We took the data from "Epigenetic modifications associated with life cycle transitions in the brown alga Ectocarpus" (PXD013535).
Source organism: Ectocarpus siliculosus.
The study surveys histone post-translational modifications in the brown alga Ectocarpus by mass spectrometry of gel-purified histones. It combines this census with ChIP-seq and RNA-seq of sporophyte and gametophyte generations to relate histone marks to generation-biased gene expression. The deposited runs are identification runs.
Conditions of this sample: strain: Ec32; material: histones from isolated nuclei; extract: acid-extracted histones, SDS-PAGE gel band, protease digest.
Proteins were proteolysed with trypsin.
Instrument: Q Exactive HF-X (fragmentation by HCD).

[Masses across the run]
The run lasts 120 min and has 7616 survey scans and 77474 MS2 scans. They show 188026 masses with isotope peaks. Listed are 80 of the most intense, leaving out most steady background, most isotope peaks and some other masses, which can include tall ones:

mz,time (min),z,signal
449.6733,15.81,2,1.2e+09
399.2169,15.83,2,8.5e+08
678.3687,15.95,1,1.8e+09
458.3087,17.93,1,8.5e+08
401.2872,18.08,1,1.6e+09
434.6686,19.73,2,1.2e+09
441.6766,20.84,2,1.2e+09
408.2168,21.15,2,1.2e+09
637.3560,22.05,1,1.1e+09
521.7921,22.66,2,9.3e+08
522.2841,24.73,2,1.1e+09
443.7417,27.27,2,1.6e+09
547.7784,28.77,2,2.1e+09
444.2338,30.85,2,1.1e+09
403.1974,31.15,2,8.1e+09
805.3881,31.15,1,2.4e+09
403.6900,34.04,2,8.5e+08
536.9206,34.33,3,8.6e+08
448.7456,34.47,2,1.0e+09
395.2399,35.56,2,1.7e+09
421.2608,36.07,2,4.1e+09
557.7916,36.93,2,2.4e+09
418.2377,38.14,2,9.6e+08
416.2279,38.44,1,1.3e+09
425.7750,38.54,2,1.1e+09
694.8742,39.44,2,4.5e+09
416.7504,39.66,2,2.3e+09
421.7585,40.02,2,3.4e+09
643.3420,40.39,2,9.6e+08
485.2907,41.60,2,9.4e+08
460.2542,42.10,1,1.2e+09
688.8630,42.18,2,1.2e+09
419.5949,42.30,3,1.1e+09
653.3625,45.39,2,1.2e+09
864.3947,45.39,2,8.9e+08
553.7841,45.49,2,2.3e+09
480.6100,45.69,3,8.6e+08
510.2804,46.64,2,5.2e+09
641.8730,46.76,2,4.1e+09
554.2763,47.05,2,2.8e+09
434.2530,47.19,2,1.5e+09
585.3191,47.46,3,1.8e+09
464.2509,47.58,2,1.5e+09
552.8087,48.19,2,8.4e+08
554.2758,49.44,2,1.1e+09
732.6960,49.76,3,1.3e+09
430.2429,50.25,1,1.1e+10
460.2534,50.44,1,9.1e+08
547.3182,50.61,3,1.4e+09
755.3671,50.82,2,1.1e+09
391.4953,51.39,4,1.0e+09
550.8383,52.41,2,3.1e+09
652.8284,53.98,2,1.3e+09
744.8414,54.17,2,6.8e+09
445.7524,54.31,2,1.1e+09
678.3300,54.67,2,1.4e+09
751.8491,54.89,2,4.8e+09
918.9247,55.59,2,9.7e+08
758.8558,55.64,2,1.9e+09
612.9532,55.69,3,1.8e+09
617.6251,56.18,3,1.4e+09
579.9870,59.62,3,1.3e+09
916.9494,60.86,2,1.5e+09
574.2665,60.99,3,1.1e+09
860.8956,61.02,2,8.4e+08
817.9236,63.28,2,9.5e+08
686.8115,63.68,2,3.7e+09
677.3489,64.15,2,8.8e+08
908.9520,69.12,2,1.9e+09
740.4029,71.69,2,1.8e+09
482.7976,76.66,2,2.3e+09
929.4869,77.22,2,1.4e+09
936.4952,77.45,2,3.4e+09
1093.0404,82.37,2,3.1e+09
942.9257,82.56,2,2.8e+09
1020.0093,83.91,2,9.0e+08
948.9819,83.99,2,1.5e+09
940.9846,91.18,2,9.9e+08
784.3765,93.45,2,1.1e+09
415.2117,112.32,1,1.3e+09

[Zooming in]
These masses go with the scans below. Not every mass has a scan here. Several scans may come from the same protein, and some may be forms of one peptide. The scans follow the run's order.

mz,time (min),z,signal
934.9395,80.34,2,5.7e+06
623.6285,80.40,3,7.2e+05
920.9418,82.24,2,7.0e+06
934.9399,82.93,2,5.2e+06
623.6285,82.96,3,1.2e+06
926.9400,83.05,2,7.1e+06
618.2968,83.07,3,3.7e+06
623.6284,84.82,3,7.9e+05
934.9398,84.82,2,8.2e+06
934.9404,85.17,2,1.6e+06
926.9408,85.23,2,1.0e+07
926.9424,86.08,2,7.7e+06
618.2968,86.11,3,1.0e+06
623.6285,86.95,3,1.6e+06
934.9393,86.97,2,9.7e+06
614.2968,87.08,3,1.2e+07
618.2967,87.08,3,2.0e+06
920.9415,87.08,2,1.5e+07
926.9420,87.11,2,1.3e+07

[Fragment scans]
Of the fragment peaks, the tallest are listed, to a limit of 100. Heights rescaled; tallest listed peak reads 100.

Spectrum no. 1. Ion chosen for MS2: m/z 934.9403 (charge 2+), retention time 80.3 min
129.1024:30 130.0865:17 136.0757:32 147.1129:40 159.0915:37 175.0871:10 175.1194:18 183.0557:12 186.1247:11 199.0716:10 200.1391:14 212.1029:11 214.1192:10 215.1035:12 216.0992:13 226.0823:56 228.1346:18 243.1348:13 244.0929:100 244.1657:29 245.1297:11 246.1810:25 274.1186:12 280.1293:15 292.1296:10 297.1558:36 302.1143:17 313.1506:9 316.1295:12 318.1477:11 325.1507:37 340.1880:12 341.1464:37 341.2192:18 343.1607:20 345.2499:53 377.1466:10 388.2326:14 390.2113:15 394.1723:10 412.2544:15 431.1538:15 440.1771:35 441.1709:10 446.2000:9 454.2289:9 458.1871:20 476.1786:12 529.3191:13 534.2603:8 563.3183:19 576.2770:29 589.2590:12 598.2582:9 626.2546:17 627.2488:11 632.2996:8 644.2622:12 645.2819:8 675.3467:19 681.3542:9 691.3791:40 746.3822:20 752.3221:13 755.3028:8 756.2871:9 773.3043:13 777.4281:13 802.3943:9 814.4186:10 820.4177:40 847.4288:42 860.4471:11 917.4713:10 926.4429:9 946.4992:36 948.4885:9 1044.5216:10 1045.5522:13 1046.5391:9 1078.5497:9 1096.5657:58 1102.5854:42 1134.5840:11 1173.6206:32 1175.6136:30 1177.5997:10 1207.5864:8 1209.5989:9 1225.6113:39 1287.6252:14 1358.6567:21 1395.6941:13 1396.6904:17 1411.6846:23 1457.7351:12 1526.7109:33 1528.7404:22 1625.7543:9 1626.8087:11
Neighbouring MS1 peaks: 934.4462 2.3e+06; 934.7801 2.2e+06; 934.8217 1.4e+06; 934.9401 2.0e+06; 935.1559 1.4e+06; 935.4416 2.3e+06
Proposed sequence: ENVDWEYLEGAW(diox)VVK
Confidence: good, 90%
From: Adhesin domain-containing protein (Esi_0024_0144, D8LJ91)
Identified fragments: 244.09: b_2 | 1096.57: y_9 | 226.08: b_2-H2O | 345.25: y_3 | 820.42: y_7 | 147.11: y_1 | 691.38: y_6 | 1225.61: y_10 | 325.15: b_3-H2O | 159.09: imm. W | 440.18: b_4-H2O | 1526.71: y_12 | 136.08: imm. Y | 129.10: y_1-H2O | 246.18: y_2 | 1411.68: y_11 | 343.16: b_3 | 458.19: b_4 | 563.32: y_4 | 130.09: y_1-NH3 | 626.25: b_5-H2O | 302.11: internal DW | 431.15: internal DWE | 773.30: b_6 | 243.13: internal LE | 216.10: a_2 | 215.10: internal VD | 316.13: internal WE | 476.18: internal EGAW(diox) | 644.26: b_5 | 274.12: internal DW-CO | 627.25: b_5-NH3 | 186.12: internal NV-CO | 214.12: internal NV | 446.20: internal GAW(diox)V | 1078.55: y_9-H2O | 756.29: b_6-NH3 | 1207.59: y_10-H2O | 755.30: b_6-H2O

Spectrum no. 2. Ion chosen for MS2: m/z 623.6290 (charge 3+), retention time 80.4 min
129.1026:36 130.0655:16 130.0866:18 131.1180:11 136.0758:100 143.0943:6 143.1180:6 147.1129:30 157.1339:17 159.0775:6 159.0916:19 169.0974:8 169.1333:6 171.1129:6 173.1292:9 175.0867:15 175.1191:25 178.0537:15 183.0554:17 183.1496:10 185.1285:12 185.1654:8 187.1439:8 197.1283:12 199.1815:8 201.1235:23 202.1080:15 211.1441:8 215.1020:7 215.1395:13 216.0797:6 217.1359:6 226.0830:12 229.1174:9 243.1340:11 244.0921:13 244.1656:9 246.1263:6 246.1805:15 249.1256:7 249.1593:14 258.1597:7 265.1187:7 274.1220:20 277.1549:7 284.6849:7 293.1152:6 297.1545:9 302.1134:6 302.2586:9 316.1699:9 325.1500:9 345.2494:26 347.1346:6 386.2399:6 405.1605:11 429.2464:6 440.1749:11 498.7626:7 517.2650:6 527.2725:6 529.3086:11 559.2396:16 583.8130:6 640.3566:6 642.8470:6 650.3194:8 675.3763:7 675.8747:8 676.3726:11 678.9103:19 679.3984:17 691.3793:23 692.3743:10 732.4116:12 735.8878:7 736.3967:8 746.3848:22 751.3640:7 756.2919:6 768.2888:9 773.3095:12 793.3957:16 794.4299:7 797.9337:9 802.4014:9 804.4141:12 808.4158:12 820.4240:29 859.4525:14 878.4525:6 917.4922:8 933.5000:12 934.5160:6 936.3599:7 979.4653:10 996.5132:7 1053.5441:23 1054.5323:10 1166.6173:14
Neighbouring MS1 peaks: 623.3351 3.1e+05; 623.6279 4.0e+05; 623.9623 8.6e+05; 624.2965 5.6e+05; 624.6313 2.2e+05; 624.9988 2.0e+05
The same neutral mass as scan 1, at another charge and at about the same time. Recurring here: that scan's b_2, b_6, y_1, y_2, y_3, y_6 and y_7.
Proposed sequence: ENVDWEYLEGAW(diox)VVK
Confidence: good, 85%
From: Adhesin domain-containing protein (Esi_0024_0144, D8LJ91)
Identified fragments: 136.08: imm. Y | 129.10: y_1-H2O | 147.11: y_1 | 820.42: y_7 | 345.25: y_3 | 691.38: y_6 | 159.09: imm. W | 130.09: y_1-NH3 | 246.18: y_2 | 244.09: b_2 | 933.50: y_8 | 773.31: b_6 | 226.08: b_2-H2O | 440.17: b_4-H2O | 325.15: b_3-H2O | 802.40: y_7-H2O | 173.13: y_3²⁺ | 936.36: b_7 | 756.29: b_6-NH3 | 347.13: internal GAW(diox)

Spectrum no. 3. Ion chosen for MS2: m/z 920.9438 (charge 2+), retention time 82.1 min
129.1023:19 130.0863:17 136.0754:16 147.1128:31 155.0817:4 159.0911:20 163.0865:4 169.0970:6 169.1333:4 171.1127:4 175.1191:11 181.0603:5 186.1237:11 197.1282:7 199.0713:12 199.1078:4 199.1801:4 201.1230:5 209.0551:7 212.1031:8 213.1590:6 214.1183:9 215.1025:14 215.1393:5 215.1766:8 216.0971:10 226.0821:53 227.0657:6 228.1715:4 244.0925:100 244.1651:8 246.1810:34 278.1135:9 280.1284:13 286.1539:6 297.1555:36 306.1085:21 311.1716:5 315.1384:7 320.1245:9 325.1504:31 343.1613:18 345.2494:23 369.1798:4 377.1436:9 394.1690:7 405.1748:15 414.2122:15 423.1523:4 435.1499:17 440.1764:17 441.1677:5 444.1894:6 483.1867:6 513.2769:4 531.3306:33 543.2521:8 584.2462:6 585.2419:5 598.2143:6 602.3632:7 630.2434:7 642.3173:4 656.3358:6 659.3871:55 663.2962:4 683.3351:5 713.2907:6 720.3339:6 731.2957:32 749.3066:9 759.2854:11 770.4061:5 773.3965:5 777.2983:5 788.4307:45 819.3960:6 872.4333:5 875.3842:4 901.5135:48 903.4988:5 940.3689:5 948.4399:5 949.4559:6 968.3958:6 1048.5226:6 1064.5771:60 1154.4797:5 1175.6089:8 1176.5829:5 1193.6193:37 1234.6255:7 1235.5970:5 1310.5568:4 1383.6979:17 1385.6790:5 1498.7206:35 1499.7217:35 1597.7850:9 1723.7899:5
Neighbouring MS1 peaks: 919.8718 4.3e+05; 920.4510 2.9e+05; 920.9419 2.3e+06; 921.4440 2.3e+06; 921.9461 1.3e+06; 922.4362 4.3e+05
Relative to scan 2, this peptide measures about 27.99 Da lighter. The peaks in common include scan 2's b_2, y_1, y_2 and y_3.
Proposed sequence: ENVDW(kyn)EYLEGAWVVK
Confidence: good, 90%
From: Adhesin domain-containing protein (Esi_0024_0144, D8LJ91)
Identified fragments: 244.09: b_2 | 1064.58: y_9 | 659.39: y_6 | 226.08: b_2-H2O | 901.51: y_8 | 788.43: y_7 | 1193.62: y_10 | 1499.72: y_12 13C | 1498.72: y_12 | 246.18: y_2 | 531.33: y_4 | 325.15: b_3-H2O | 147.11: y_1 | 345.25: y_3 | 306.11: internal DW(kyn) | 159.09: imm. W | 129.10: y_1-H2O | 343.16: b_3 | 440.18: b_4-H2O | 435.15: internal DW(kyn)E | 130.09: y_1-NH3 | 1383.70: y_11 | 136.08: imm. Y | 414.21: internal GAWV | 405.17: internal VDW(kyn) | 215.10: internal VD | 186.12: internal NV-CO | 216.10: a_2 | 278.11: internal DW(kyn)-CO | 320.12: internal W(kyn)E | 214.12: internal NV | 749.31: a_6 | 1597.79: y_13 | 1175.61: y_10-H2O | 602.36: y_5 | 227.07: b_2-NH3 | 598.21: internal DW(kyn)EY | 444.19: internal EGAW | 483.19: internal W(kyn)EY | 286.15: internal WV | 1176.58: y_10-NH3 | 777.30: b_6 | 940.37: b_7 | 1310.56: b_11 | 228.17: y_2-H2O

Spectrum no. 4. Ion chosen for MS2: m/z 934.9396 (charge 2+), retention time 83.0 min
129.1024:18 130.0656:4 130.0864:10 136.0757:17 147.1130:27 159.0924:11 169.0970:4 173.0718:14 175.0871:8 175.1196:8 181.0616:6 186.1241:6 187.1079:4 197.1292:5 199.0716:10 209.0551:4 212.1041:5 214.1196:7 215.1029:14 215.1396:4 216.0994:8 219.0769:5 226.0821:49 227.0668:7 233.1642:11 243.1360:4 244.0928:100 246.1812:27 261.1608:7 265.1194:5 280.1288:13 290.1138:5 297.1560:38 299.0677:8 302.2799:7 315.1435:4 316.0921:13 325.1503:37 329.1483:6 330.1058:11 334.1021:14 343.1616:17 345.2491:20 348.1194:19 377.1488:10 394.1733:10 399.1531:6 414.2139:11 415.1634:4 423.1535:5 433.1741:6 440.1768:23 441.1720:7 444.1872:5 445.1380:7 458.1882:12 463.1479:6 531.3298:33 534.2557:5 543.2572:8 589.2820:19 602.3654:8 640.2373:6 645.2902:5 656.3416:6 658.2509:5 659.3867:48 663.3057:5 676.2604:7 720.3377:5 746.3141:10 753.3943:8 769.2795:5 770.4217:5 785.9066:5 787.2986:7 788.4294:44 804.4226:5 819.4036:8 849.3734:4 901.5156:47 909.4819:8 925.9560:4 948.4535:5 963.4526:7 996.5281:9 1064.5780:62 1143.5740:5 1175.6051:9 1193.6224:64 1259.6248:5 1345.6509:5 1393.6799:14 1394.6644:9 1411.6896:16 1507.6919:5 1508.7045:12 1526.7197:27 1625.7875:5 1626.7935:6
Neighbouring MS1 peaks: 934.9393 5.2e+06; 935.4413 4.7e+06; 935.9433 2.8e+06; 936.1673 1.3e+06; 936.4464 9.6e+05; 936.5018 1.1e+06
Same neutral mass as scan 2, in a different charge state, but 3 min later. A modification may sit on another residue here, which would move the fragments between the two sites. Shared peaks include scan 2's b_2, y_1, y_2 and y_3.
Proposed sequence: ENVDW(diox)EYLEGAWVVK
Confidence: good, 90%
From: Adhesin domain-containing protein (Esi_0024_0144, D8LJ91)
Identified fragments: 244.09: b_2 | 1193.62: y_10 | 1064.58: y_9 | 226.08: b_2-H2O | 659.39: y_6 | 901.52: y_8 | 788.43: y_7 | 325.15: b_3-H2O | 531.33: y_4 | 246.18: y_2 | 147.11: y_1 | 1526.72: y_12 | 440.18: b_4-H2O | 345.25: y_3 | 348.12: internal W(diox)E | 129.10: y_1-H2O | 343.16: b_3 | 136.08: imm. Y | 1411.69: y_11 | 334.10: internal DW(diox) | 1393.68: y_11-H2O | 215.10: internal VD | 458.19: b_4 | 1508.70: y_12-H2O | 159.09: imm. W | 330.11: internal W(diox)E-H2O | 414.21: internal GAWV | 130.09: y_1-NH3 | 1175.61: y_10-H2O | 1394.66: y_11-NH3 | 216.10: a_2 | 602.37: y_5 | 445.14: internal DW(diox)E-H2O | 214.12: internal NV | 227.07: b_2-NH3 | 676.26: b_5 | 433.17: internal VDW(diox) | 463.15: internal DW(diox)E | 329.15: internal NVD | 186.12: internal NV-CO | 1626.79: y_13 13C | 658.25: b_5-H2O | 770.42: y_7-H2O | 444.19: internal EGAW | 1625.79: y_13 | 243.14: internal LE | 215.14: internal LE-CO | 187.11: internal VD-CO | 315.14: internal GAW

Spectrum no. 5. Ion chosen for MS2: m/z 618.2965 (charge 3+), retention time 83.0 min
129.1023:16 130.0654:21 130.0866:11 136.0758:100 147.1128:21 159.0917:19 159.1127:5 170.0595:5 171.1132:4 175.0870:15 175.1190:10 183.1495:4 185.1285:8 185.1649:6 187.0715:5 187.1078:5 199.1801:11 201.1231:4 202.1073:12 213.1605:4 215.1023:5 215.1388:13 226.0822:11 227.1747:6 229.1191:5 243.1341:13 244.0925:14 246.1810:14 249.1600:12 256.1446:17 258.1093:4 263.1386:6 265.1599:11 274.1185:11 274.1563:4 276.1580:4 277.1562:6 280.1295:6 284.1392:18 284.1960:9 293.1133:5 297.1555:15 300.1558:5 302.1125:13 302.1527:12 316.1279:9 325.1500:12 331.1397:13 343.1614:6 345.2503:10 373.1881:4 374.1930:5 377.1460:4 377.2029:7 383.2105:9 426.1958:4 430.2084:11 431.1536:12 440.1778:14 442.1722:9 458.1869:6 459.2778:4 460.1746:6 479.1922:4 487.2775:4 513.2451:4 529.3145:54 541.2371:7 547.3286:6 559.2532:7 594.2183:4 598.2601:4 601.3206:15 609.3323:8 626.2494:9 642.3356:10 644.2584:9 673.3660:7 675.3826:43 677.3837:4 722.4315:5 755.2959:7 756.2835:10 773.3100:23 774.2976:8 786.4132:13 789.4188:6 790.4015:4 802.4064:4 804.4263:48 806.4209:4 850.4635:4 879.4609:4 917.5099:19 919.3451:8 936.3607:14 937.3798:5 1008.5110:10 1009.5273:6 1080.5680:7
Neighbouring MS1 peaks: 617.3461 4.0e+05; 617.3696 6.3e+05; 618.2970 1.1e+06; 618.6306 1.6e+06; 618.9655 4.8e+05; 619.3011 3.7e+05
Against scan 3, the neutral mass is about 11.99 Da heavier. Recurring here: that scan's b_2, b_3, y_1, y_2 and y_3.
Proposed sequence: ENVDWEYLEGAW(ox)VVK
Confidence: good, 90%
From: Adhesin domain-containing protein (Esi_0024_0144, D8LJ91)
Identified fragments: 136.08: imm. Y | 529.31: y_4-H2O | 804.43: y_7 | 675.38: y_6 | 773.31: b_6 | 147.11: y_1 | 159.09: imm. W | 917.51: y_8 | 129.10: y_1-H2O | 246.18: y_2 | 440.18: b_4-H2O | 244.09: b_2 | 243.13: internal LE | 302.11: internal DW | 786.41: y_7-H2O | 331.14: internal GAW(ox) | 215.14: internal LE-CO | 431.15: internal DWE | 325.15: b_3-H2O | 249.16: internal YL-CO | 274.12: internal AW(ox) | 430.21: internal GAW(ox)V | 130.09: y_1-NH3 | 226.08: b_2-H2O | 756.28: b_6-NH3 | 345.25: y_3 | 316.13: internal WE | 919.35: b_7-NH3 | 755.30: b_6-H2O | 1080.57: y_9 | 277.16: internal YL | 547.33: y_4 | 458.19: b_4 | 343.16: b_3 | 300.16: internal LEG | 293.11: internal EY | 187.11: internal VD-CO | 187.07: internal EG | 215.10: internal VD | 373.19: internal AW(ox)V | 594.22: internal DWEY | 479.19: internal WEY | 258.11: internal EGA

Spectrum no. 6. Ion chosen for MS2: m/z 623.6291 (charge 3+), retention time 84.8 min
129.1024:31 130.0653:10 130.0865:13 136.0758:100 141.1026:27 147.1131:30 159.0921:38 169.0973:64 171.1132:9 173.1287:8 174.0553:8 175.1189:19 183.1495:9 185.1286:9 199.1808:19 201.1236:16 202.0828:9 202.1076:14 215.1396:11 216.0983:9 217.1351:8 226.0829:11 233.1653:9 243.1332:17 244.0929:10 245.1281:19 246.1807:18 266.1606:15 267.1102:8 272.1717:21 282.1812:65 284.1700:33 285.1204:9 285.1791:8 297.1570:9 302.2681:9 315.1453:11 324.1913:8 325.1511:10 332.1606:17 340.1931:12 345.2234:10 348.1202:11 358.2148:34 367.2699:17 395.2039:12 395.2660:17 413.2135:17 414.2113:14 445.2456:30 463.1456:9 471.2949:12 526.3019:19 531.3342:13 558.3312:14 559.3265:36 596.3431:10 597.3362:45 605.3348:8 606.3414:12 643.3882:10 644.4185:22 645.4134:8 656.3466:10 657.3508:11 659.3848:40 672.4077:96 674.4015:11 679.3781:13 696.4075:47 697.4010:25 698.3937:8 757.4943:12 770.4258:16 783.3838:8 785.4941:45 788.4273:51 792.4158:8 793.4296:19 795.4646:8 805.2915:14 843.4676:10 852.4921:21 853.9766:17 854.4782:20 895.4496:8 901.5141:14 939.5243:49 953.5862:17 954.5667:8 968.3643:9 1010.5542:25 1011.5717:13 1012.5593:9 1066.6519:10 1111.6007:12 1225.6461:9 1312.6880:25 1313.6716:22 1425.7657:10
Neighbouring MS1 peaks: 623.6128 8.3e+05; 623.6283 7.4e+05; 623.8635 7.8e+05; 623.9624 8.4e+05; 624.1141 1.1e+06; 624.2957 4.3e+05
Same precursor as scan 2, but 4 min later. A modification may sit on another residue here, which would move the fragments between the two sites. Shared peaks include scan 2's b_2, y_1, y_2 and y_3²⁺.
Proposed sequence: ENVDW(diox)EYLEGAWVVK
Confidence: good, 85%
From: Adhesin domain-containing protein (Esi_0024_0144, D8LJ91)
Identified fragments: 136.08: imm. Y | 788.43: y_7 | 659.38: y_6 | 159.09: imm. W | 129.10: y_1-H2O | 147.11: y_1 | 246.18: y_2 | 770.43: y_7-H2O | 901.51: y_8 | 414.21: internal GAWV | 805.29: b_6 | 531.33: y_4 | 130.09: y_1-NH3 | 226.08: b_2-H2O | 315.15: internal GAW | 325.15: b_3-H2O | 244.09: b_2 | 216.10: a_2 | 463.15: internal DW(diox)E | 968.36: b_7 | 173.13: y_3²⁺

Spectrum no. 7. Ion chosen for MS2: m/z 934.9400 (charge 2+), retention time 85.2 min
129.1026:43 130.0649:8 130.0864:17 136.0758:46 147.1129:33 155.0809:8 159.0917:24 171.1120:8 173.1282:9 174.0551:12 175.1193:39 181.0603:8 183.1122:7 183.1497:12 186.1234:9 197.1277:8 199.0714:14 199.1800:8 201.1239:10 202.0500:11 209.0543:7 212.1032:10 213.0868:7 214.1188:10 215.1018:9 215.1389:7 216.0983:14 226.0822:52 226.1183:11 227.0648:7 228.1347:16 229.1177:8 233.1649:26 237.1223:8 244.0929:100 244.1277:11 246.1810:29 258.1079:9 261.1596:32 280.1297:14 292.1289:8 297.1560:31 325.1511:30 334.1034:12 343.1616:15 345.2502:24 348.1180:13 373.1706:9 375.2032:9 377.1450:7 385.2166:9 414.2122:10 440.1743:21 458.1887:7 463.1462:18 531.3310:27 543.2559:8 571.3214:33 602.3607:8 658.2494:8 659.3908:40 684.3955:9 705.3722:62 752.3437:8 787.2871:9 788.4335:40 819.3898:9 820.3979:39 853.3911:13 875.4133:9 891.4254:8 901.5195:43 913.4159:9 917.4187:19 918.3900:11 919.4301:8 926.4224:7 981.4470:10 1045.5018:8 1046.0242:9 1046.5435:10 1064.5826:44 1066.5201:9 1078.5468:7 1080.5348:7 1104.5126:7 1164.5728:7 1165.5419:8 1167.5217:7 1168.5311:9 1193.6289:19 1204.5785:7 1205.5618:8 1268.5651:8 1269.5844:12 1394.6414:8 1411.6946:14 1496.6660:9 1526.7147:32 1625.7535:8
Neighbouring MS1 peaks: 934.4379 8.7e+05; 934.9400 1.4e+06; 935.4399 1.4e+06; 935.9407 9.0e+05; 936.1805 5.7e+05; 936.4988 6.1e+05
Same neutral mass as scan 6, at another charge and at about the same time. Shared peaks include that scan's b_2, y_1, y_2, y_4, y_6, y_7 and y_8.
Proposed sequence: ENVDW(diox)EYLEGAWVVK
Confidence: good, 90%
From: Adhesin domain-containing protein (Esi_0024_0144, D8LJ91)
Identified fragments: 244.09: b_2 | 226.08: b_2-H2O | 136.08: imm. Y | 1064.58: y_9 | 901.52: y_8 | 129.10: y_1-H2O | 788.43: y_7 | 659.39: y_6 | 147.11: y_1 | 1526.71: y_12 | 325.15: b_3-H2O | 246.18: y_2 | 531.33: y_4 | 159.09: imm. W | 345.25: y_3 | 440.17: b_4-H2O | 1193.63: y_10 | 463.15: internal DW(diox)E | 130.09: y_1-NH3 | 343.16: b_3 | 1411.69: y_11 | 216.10: a_2 | 348.12: internal W(diox)E | 334.10: internal DW(diox) | 414.21: internal GAWV | 214.12: internal NV | 215.10: internal VD | 186.12: internal NV-CO | 258.11: internal EGA | 787.29: b_6-H2O | 602.36: y_5 | 658.25: b_5-H2O | 926.42: precursor-NH3²⁺ | 227.06: b_2-NH3 | 458.19: b_4

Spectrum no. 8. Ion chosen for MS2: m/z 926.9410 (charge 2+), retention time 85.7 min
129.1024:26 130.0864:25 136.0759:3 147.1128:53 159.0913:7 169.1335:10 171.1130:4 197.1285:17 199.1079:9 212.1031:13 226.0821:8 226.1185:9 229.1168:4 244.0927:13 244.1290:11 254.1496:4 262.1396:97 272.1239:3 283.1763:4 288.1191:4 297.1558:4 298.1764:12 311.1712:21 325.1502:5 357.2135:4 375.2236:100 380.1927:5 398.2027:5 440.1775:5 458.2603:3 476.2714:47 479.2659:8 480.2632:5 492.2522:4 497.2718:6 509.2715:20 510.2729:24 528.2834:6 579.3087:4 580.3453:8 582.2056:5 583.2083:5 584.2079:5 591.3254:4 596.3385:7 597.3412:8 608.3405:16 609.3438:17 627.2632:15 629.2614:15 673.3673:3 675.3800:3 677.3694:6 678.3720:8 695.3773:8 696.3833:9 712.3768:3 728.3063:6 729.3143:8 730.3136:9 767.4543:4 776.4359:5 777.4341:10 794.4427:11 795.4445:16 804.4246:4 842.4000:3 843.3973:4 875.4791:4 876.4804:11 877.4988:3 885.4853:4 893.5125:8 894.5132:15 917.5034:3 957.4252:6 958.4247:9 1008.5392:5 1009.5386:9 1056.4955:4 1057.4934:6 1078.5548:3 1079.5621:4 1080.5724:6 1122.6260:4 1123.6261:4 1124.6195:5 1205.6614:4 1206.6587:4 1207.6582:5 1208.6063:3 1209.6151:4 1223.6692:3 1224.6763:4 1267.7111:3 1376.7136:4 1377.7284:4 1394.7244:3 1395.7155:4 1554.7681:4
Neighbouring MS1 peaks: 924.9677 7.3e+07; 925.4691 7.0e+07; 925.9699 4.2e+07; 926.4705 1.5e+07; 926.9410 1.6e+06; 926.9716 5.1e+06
Proposed sequence: ENVDWEYLEGAW(ox)VVK
Confidence: speculative, 35%
From: Adhesin domain-containing protein (Esi_0024_0144, D8LJ91), if the peptide is right
Identified fragments: 147.11: y_1 | 129.10: y_1-H2O | 130.09: y_1-NH3 | 244.09: b_2 | 226.08: b_2-H2O | 159.09: imm. W | 1080.57: y_9 | 440.18: b_4-H2O | 325.15: b_3-H2O | 1209.62: y_10 | 804.42: y_7 | 675.38: y_6 | 917.50: y_8 | 136.08: imm. Y

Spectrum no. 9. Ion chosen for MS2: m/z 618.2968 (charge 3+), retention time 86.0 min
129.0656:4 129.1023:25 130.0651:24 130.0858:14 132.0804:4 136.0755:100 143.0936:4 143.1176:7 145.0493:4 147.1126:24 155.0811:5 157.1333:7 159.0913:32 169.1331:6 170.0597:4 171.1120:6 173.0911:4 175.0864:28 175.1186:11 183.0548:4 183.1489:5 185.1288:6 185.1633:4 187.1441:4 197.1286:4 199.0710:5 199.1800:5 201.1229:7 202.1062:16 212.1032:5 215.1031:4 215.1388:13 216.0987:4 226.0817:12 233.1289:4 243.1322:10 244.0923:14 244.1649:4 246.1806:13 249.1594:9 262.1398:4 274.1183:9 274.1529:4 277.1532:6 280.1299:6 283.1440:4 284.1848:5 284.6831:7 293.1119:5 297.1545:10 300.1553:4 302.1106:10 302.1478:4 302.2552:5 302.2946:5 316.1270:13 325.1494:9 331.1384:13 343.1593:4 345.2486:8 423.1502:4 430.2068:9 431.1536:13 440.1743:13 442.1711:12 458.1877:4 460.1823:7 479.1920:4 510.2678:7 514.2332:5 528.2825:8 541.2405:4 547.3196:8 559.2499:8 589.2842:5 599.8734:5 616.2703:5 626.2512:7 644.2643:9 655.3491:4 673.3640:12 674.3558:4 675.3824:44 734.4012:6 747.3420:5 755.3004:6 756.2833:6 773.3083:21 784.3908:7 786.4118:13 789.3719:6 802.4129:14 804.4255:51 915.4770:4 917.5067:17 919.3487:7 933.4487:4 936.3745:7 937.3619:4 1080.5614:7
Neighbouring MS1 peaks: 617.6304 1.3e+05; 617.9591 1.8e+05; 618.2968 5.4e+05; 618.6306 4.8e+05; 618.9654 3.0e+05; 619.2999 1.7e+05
Same precursor as scan 5, but 3 min later. Shared peaks include that scan's y_1, y_2, y_3, y_4, y_6, y_7, y_8 and y_9.
Proposed sequence: ENVDWEYLEGAW(ox)VVK
Confidence: good, 90%
From: Adhesin domain-containing protein (Esi_0024_0144, D8LJ91)
Identified fragments: 136.08: imm. Y | 804.43: y_7 | 675.38: y_6 | 159.09: imm. W | 129.10: y_1-H2O | 147.11: y_1 | 773.31: b_6 | 917.51: y_8 | 130.09: y_1-NH3 | 244.09: b_2 | 331.14: internal GAW(ox) | 215.14: internal LE-CO | 431.15: internal DWE | 316.13: internal WE | 246.18: y_2 | 440.17: b_4-H2O | 786.41: y_7-H2O | 226.08: b_2-H2O | 243.13: internal LE | 302.11: internal DW | 430.21: internal GAW(ox)V | 325.15: b_3-H2O | 644.26: b_5 | 274.12: internal AW(ox) | 249.16: internal YL-CO | 547.32: y_4 | 345.25: y_3 | 936.37: b_7 | 460.18: internal EGAW(ox) | 1080.56: y_9 | 626.25: b_5-H2O | 919.35: b_7-NH3 | 277.15: internal YL | 755.30: b_6-H2O | 756.28: b_6-NH3 | 747.34: y_12-NH3²⁺ | 293.11: internal EY | 616.27: a_5 | 300.16: internal LEG | 343.16: b_3 | 215.10: internal VD | 129.07: internal GA | 458.19: b_4 | 216.10: a_2 | 302.15: internal W(ox)V | 274.15: internal W(ox)V-CO | 479.19: internal WEY

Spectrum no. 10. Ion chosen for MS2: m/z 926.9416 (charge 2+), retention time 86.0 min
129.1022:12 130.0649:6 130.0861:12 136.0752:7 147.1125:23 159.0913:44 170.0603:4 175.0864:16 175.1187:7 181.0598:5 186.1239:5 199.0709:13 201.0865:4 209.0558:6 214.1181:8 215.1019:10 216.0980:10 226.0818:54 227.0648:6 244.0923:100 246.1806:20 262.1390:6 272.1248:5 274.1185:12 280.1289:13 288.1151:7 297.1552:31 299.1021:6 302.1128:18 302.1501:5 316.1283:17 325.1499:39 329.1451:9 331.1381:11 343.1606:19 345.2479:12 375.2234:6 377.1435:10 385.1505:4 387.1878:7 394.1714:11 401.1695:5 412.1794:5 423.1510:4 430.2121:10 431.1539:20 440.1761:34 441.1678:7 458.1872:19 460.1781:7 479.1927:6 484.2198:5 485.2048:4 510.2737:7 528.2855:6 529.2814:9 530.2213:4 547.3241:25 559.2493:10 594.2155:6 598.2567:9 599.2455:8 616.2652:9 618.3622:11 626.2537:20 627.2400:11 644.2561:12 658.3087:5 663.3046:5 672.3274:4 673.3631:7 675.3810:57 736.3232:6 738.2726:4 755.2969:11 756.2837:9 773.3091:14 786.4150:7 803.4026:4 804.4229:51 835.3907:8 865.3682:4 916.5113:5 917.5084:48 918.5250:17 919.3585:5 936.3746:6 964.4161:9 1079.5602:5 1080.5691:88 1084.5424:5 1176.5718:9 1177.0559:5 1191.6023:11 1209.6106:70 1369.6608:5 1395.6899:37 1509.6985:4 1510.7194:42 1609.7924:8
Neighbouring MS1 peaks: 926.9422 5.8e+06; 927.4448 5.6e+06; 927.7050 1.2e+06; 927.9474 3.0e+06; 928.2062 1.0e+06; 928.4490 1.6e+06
The same neutral mass as scan 9, in a different charge state and at about the same time. Recurring here: that scan's y_1, y_2, y_3, y_4, y_6, y_7, y_8 and y_9.
Proposed sequence: ENVDWEYLEGAW(ox)VVK
Confidence: good, 90%
From: Adhesin domain-containing protein (Esi_0024_0144, D8LJ91)
Identified fragments: 244.09: b_2 | 1080.57: y_9 | 1209.61: y_10 | 675.38: y_6 | 226.08: b_2-H2O | 804.42: y_7 | 917.51: y_8 | 159.09: imm. W | 1510.72: y_12 | 325.15: b_3-H2O | 1395.69: y_11 | 440.18: b_4-H2O | 547.32: y_4 | 147.11: y_1 | 431.15: internal DWE | 626.25: b_5-H2O | 246.18: y_2 | 458.19: b_4 | 343.16: b_3 | 302.11: internal DW | 316.13: internal WE | 773.31: b_6 | 130.09: y_1-NH3 | 345.25: y_3 | 274.12: internal AW(ox) | 129.10: y_1-H2O | 618.36: y_5 | 755.30: b_6-H2O | 627.24: b_5-NH3 | 331.14: internal GAW(ox) | 1191.60: y_10-H2O | 216.10: a_2 | 215.10: internal VD | 756.28: b_6-NH3 | 329.15: internal NVD | 1609.79: y_13 | 214.12: internal NV | 136.08: imm. Y | 786.42: y_7-H2O | 460.18: internal EGAW(ox) | 936.37: b_7 | 479.19: internal WEY | 227.06: b_2-NH3 | 594.22: internal DWEY | 186.12: internal NV-CO | 302.15: internal W(ox)V | 530.22: internal VDWE

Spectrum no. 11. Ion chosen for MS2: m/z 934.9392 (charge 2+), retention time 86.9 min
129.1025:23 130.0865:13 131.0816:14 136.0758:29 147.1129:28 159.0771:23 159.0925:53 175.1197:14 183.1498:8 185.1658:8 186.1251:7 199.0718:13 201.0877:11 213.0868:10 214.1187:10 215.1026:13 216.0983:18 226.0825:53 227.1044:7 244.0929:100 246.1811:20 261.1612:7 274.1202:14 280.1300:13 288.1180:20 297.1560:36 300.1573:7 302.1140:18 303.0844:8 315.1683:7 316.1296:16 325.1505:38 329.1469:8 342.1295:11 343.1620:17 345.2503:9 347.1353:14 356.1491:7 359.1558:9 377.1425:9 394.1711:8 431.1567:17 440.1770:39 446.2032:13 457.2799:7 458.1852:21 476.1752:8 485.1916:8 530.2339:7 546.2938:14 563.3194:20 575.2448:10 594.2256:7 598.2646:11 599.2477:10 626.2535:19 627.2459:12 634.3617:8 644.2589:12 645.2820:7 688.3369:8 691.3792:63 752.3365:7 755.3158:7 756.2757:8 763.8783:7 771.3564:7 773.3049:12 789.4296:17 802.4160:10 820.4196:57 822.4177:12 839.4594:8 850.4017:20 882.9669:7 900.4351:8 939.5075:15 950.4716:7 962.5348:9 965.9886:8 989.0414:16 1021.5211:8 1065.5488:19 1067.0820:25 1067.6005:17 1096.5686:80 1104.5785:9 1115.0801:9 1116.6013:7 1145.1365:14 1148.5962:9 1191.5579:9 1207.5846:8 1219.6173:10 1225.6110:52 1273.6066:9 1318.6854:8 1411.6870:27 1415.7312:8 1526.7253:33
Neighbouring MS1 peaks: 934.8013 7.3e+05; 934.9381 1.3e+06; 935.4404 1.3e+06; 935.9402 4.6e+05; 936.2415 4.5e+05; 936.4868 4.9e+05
The same precursor as scan 4, but 4 min later. A modification may sit on another residue here, which would move the fragments between the two sites. Shared peaks include that scan's b_2, b_3, b_4, y_1, y_2, y_3, y_11 and y_12.
Proposed sequence: ENVDWEYLEGAW(diox)VVK
Confidence: good, 90%
From: Adhesin domain-containing protein (Esi_0024_0144, D8LJ91)
Identified fragments: 244.09: b_2 | 1096.57: y_9 | 691.38: y_6 | 820.42: y_7 | 226.08: b_2-H2O | 159.09: imm. W | 1225.61: y_10 | 440.18: b_4-H2O | 325.15: b_3-H2O | 1526.73: y_12 | 136.08: imm. Y | 147.11: y_1 | 1411.69: y_11 | 129.10: y_1-H2O | 458.19: b_4 | 246.18: y_2 | 563.32: y_4 | 626.25: b_5-H2O | 302.11: internal DW | 216.10: a_2 | 431.16: internal DWE | 343.16: b_3 | 316.13: internal WE | 546.29: y_4-NH3 | 347.14: internal GAW(diox) | 274.12: internal DW-CO | 215.10: internal VD | 130.09: y_1-NH3 | 446.20: internal GAW(diox)V | 627.25: b_5-NH3 | 773.30: b_6 | 214.12: internal NV | 802.42: y_7-H2O | 345.25: y_3 | 329.15: internal NVD | 634.36: y_5 | 476.18: internal EGAW(diox) | 300.16: internal LEG | 315.17: a_3 | 186.13: internal NV-CO

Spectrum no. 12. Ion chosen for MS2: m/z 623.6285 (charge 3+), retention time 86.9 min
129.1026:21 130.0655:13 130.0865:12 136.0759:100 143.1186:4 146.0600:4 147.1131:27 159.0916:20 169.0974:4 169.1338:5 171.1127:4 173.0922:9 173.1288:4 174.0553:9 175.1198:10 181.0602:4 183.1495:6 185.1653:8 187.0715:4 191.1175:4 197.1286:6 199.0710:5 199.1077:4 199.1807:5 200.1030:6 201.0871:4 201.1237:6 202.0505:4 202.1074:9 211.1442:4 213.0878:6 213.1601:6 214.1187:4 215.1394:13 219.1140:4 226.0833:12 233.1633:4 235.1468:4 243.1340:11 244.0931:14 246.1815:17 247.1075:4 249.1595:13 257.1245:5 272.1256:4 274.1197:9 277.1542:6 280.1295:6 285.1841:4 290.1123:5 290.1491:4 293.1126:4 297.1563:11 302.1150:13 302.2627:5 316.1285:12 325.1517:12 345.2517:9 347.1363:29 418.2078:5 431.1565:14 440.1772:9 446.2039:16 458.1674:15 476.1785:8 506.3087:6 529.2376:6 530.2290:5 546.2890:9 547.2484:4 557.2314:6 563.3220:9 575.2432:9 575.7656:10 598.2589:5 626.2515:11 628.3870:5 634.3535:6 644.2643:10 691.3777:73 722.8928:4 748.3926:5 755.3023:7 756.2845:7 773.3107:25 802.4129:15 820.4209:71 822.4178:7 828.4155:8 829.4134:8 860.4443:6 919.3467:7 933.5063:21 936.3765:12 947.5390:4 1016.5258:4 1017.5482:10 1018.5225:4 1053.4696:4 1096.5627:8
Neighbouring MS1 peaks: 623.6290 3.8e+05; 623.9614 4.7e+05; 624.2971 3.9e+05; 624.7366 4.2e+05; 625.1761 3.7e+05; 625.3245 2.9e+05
Same neutral mass as scan 11, in a different charge state and at about the same time. The peaks in common include scan 11's y_1, y_2, y_3, y_4, y_5, y_6, y_7 and y_9.
Proposed sequence: ENVDWEYLEGAW(diox)VVK
Confidence: good, 90%
From: Adhesin domain-containing protein (Esi_0024_0144, D8LJ91)
Identified fragments: 136.08: imm. Y | 691.38: y_6 | 820.42: y_7 | 347.14: internal GAW(diox) | 147.11: y_1 | 773.31: b_6 | 933.51: y_8 | 129.10: y_1-H2O | 159.09: imm. W | 246.18: y_2 | 446.20: internal GAW(diox)V | 802.41: y_7-H2O | 244.09: b_2 | 431.16: internal DWE | 302.12: internal DW | 215.14: internal LE-CO | 249.16: internal YL-CO | 130.09: y_1-NH3 | 325.15: b_3-H2O | 226.08: b_2-H2O | 316.13: internal WE | 936.38: b_7 | 243.13: internal LE | 626.25: b_5-H2O | 644.26: b_5 | 440.18: b_4-H2O | 274.12: internal DW-CO | 546.29: y_4-NH3 | 563.32: y_4 | 345.25: y_3 | 476.18: internal EGAW(diox) | 1096.56: y_9 | 756.28: b_6-NH3 | 919.35: b_7-NH3 | 755.30: b_6-H2O | 634.35: y_5 | 277.15: internal YL | 290.11: internal AW(diox) | 530.23: internal VDWE | 187.07: internal EG | 173.13: y_3²⁺ | 214.12: internal NV | 293.11: internal EY

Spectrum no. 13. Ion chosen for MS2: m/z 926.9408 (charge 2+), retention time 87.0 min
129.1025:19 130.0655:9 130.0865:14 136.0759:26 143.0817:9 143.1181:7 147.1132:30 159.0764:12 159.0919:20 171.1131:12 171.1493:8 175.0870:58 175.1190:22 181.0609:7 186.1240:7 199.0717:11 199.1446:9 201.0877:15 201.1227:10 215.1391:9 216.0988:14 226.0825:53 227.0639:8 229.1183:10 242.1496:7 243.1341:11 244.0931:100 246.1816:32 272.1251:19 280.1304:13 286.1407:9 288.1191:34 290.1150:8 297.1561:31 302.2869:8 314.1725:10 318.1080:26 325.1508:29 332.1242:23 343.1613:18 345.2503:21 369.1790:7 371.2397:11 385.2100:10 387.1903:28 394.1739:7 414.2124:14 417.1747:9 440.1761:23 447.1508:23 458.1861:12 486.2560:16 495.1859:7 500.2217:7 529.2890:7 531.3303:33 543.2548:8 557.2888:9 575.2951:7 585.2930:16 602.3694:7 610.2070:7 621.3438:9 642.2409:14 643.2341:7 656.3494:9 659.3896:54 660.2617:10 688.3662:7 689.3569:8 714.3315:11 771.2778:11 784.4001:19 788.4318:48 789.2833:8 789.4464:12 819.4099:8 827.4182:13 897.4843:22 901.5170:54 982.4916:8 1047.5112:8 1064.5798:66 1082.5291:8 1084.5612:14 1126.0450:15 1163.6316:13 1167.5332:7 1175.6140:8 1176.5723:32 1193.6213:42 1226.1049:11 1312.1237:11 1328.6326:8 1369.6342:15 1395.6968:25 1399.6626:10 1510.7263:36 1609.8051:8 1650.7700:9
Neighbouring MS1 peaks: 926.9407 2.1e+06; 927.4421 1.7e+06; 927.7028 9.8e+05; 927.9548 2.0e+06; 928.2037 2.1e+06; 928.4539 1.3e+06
Same neutral mass as scan 5, in a different charge state, but 4 min later. A modification may sit on another residue here, which would move the fragments between the two sites. Recurring here: that scan's b_2, b_3, b_4, y_1, y_2 and y_3.
Proposed sequence: ENVDW(ox)EYLEGAWVVK
Confidence: good, 90%
From: Adhesin domain-containing protein (Esi_0024_0144, D8LJ91)
Identified fragments: 244.09: b_2 | 1064.58: y_9 | 659.39: y_6 | 901.52: y_8 | 226.08: b_2-H2O | 788.43: y_7 | 1193.62: y_10 | 1510.73: y_12 | 531.33: y_4 | 246.18: y_2 | 147.11: y_1 | 325.15: b_3-H2O | 136.08: imm. Y | 318.11: internal DW(ox) | 1395.70: y_11 | 447.15: internal DW(ox)E | 440.18: b_4-H2O | 332.12: internal W(ox)E | 345.25: y_3 | 159.09: imm. W | 129.10: y_1-H2O | 343.16: b_3 | 130.09: y_1-NH3 | 216.10: a_2 | 414.21: internal GAWV | 458.19: b_4 | 243.13: internal LE | 660.26: b_5 | 215.14: internal LE-CO | 199.14: internal VV | 417.17: internal VDW(ox) | 290.12: internal DW(ox)-CO | 227.06: b_2-NH3 | 1175.61: y_10-H2O | 171.15: internal VV-CO | 1609.81: y_13 | 602.37: y_5 | 495.19: internal W(ox)EY | 643.23: b_5-NH3

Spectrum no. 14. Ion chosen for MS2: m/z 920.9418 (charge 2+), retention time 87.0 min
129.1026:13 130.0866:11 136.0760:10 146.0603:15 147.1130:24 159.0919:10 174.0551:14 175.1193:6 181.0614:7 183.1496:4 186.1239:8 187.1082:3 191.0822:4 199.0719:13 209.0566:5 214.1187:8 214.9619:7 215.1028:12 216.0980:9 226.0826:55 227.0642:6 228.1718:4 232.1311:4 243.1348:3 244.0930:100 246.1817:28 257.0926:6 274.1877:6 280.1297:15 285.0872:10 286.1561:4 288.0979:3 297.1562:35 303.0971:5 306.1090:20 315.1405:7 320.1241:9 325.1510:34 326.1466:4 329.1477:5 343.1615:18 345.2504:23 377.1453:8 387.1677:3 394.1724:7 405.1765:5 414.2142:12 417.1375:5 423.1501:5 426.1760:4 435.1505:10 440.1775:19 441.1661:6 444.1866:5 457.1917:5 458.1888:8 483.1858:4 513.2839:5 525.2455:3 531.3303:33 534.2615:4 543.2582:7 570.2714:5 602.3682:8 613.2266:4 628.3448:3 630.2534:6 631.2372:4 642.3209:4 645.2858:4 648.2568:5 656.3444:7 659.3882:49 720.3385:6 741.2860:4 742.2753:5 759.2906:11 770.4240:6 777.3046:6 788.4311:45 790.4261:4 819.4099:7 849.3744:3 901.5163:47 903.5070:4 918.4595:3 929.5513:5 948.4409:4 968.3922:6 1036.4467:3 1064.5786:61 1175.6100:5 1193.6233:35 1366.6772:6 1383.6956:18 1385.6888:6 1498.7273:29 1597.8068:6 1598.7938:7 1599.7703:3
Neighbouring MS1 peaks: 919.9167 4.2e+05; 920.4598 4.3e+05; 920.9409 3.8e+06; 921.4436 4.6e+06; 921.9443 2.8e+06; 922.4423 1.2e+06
Same precursor as scan 3, but 5 min later. Shared peaks include scan 3's y_5, y_6, y_7, y_8, y_9, y_10, y_11 and y_12.
Proposed sequence: ENVDW(kyn)EYLEGAWVVK
Confidence: good, 90%
From: Adhesin domain-containing protein (Esi_0024_0144, D8LJ91)
Identified fragments: 244.09: b_2 | 1064.58: y_9 | 226.08: b_2-H2O | 659.39: y_6 | 901.52: y_8 | 788.43: y_7 | 1193.62: y_10 | 325.15: b_3-H2O | 531.33: y_4 | 1498.73: y_12 | 246.18: y_2 | 147.11: y_1 | 345.25: y_3 | 306.11: internal DW(kyn) | 440.18: b_4-H2O | 343.16: b_3 | 1383.70: y_11 | 129.10: y_1-H2O | 215.10: internal VD | 414.21: internal GAWV | 759.29: b_6-H2O | 130.09: y_1-NH3 | 136.08: imm. Y | 435.15: internal DW(kyn)E | 159.09: imm. W | 216.10: a_2 | 320.12: internal W(kyn)E | 186.12: internal NV-CO | 602.37: y_5 | 214.12: internal NV | 458.19: b_4 | 777.30: b_6 | 441.17: b_4-NH3 | 630.25: b_5-H2O | 770.42: y_7-H2O | 227.06: b_2-NH3 | 1366.68: y_11-NH3 | 405.18: internal VDW(kyn) | 444.19: internal EGAW | 648.26: b_5 | 1175.61: y_10-H2O | 329.15: internal NVD | 631.24: b_5-NH3 | 286.16: internal WV | 228.17: y_2-H2O | 483.19: internal W(kyn)EY | 243.13: internal LE | 187.11: internal VD-CO

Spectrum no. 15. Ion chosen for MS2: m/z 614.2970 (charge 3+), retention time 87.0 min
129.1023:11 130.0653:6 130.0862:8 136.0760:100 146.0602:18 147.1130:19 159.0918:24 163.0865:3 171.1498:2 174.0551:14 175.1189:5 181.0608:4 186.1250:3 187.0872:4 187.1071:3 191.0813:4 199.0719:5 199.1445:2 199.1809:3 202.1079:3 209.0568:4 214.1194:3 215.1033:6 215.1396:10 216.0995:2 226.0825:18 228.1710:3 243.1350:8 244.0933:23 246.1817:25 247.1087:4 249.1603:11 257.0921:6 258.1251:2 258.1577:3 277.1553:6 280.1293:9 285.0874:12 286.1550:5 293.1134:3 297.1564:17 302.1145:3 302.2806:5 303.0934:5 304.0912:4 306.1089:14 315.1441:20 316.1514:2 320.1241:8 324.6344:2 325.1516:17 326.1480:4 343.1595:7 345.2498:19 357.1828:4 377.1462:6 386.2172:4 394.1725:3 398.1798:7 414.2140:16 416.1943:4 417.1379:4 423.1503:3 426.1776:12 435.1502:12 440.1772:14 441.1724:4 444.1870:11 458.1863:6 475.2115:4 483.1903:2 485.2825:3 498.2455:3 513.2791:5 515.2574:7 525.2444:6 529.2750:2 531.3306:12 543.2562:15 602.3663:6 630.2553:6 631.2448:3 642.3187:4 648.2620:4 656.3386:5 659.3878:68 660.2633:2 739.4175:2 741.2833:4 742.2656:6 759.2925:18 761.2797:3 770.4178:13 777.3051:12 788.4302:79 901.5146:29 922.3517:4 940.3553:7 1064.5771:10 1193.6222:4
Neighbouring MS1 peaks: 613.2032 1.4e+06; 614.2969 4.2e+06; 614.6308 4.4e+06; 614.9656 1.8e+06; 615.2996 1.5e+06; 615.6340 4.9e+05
The same neutral mass as scan 14, in a different charge state and at about the same time. Recurring here: that scan's y_3, y_4, y_5, y_6, y_7, y_8, y_9 and y_10.
Proposed sequence: ENVDW(kyn)EYLEGAWVVK
Confidence: good, 90%
From: Adhesin domain-containing protein (Esi_0024_0144, D8LJ91)
Identified fragments: 136.08: imm. Y | 788.43: y_7 | 659.39: y_6 | 901.51: y_8 | 246.18: y_2 | 159.09: imm. W | 244.09: b_2 | 315.14: internal GAW | 345.25: y_3 | 147.11: y_1 | 759.29: b_6-H2O | 226.08: b_2-H2O | 325.15: b_3-H2O | 414.21: internal GAWV | 306.11: internal DW(kyn) | 440.18: b_4-H2O | 770.42: y_7-H2O | 531.33: y_4 | 435.15: internal DW(kyn)E | 777.31: b_6 | 444.19: internal EGAW | 249.16: internal YL-CO | 129.10: y_1-H2O | 215.14: internal LE-CO | 1064.58: y_9 | 130.09: y_1-NH3 | 320.12: internal W(kyn)E | 243.14: internal LE | 343.16: b_3 | 215.10: internal VD | 602.37: y_5 | 630.26: b_5-H2O | 458.19: b_4 | 277.16: internal YL | 286.16: internal WV | 417.14: internal DW(kyn)E-H2O | 648.26: b_5 | 922.35: b_7-H2O | 1193.62: y_10 | 214.12: internal NV | 293.11: internal EY | 186.13: internal NV-CO | 258.16: internal WV-CO | 187.11: internal VD-CO | 228.17: y_2-H2O | 302.11: internal W(kyn)E-H2O | 171.15: internal VV-CO | 483.19: internal W(kyn)EY | 216.10: a_2 | 258.13: internal AW | 199.14: internal VV

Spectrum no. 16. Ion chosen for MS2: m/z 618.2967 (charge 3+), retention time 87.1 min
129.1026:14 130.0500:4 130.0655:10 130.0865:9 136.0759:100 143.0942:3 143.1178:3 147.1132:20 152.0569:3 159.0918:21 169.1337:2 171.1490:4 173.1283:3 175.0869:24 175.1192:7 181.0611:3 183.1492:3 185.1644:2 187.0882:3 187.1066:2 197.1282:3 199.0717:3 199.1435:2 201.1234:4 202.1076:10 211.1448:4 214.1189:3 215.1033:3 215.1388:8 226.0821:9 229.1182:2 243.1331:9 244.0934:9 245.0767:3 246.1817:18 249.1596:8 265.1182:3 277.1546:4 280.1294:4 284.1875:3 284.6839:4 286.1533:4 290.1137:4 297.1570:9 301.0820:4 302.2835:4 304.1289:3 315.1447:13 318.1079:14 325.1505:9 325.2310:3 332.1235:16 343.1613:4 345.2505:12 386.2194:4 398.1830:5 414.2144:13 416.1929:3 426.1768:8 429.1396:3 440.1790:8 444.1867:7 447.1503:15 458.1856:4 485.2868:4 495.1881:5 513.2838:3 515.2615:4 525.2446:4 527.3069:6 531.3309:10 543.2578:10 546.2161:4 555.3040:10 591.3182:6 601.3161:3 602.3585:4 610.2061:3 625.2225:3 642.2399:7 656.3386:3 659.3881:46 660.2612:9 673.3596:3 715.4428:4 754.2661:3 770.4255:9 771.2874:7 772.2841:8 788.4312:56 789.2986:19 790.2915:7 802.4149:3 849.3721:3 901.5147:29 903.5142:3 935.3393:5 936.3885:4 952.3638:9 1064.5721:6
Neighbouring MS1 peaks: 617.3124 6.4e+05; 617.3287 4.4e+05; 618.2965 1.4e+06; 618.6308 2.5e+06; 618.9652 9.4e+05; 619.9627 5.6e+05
The same precursor as scan 9. A modification may sit on another residue here, which would move the fragments between the two sites. Recurring here: that scan's b_2, b_3, b_4, y_1, y_2 and y_3.
Proposed sequence: ENVDW(ox)EYLEGAWVVK
Confidence: good, 90%
From: Adhesin domain-containing protein (Esi_0024_0144, D8LJ91)
Identified fragments: 136.08: imm. Y | 788.43: y_7 | 659.39: y_6 | 901.51: y_8 | 159.09: imm. W | 147.11: y_1 | 789.30: b_6 | 246.18: y_2 | 332.12: internal W(ox)E | 447.15: internal DW(ox)E | 129.10: y_1-H2O | 318.11: internal DW(ox) | 315.14: internal GAW | 414.21: internal GAWV | 345.25: y_3 | 531.33: y_4 | 244.09: b_2 | 226.08: b_2-H2O | 243.13: internal LE | 770.43: y_7-H2O | 660.26: b_5 | 325.15: b_3-H2O | 130.09: y_1-NH3 | 952.36: b_7 | 215.14: internal LE-CO | 772.28: b_6-NH3 | 249.16: internal YL-CO | 440.18: b_4-H2O | 444.19: internal EGAW | 771.29: b_6-H2O | 1064.57: y_9 | 495.19: internal W(ox)EY | 935.34: b_7-NH3 | 602.36: y_5 | 290.11: internal DW(ox)-CO | 546.22: internal VDW(ox)E | 171.15: internal VV-CO | 277.15: internal YL | 343.16: b_3 | 458.19: b_4 | 286.15: internal WV | 214.12: internal NV | 304.13: internal W(ox)E-CO | 429.14: internal DW(ox)E-H2O | 173.13: y_3²⁺ | 215.10: internal VD | 187.11: internal VD-CO | 199.14: internal VV

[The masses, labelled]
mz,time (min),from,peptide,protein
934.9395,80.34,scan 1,ENVDWEYLEGAW(diox)VVK,Adhesin domain-containing protein (D8LJ91)
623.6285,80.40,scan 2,ENVDWEYLEGAW(diox)VVK,Adhesin domain-containing protein (D8LJ91)
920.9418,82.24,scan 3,ENVDW(kyn)EYLEGAWVVK,Adhesin domain-containing protein (D8LJ91)
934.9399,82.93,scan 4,ENVDW(diox)EYLEGAWVVK,Adhesin domain-containing protein (D8LJ91)
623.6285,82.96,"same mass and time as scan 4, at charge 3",ENVDW(diox)EYLEGAWVVK,Adhesin domain-containing protein (D8LJ91)
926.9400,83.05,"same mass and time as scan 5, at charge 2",ENVDWEYLEGAW(ox)VVK,Adhesin domain-containing protein (D8LJ91)
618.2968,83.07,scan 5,ENVDWEYLEGAW(ox)VVK,Adhesin domain-containing protein (D8LJ91)
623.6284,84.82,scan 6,ENVDW(diox)EYLEGAWVVK,Adhesin domain-containing protein (D8LJ91)
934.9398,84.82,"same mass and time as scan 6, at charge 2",ENVDW(diox)EYLEGAWVVK,Adhesin domain-containing protein (D8LJ91)
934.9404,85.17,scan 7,ENVDW(diox)EYLEGAWVVK,Adhesin domain-containing protein (D8LJ91)
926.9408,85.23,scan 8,ENVDWEYLEGAW(ox)VVK (only a guess),"Adhesin domain-containing protein (D8LJ91), if the peptide is right"
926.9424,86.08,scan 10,ENVDWEYLEGAW(ox)VVK,Adhesin domain-containing protein (D8LJ91)
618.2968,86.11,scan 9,ENVDWEYLEGAW(ox)VVK,Adhesin domain-containing protein (D8LJ91)
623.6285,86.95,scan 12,ENVDWEYLEGAW(diox)VVK,Adhesin domain-containing protein (D8LJ91)
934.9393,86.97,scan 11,ENVDWEYLEGAW(diox)VVK,Adhesin domain-containing protein (D8LJ91)
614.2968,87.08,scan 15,ENVDW(kyn)EYLEGAWVVK,Adhesin domain-containing protein (D8LJ91)
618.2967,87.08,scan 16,ENVDW(ox)EYLEGAWVVK,Adhesin domain-containing protein (D8LJ91)
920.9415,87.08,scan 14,ENVDW(kyn)EYLEGAWVVK,Adhesin domain-containing protein (D8LJ91)
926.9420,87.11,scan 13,ENVDW(ox)EYLEGAWVVK,Adhesin domain-containing protein (D8LJ91)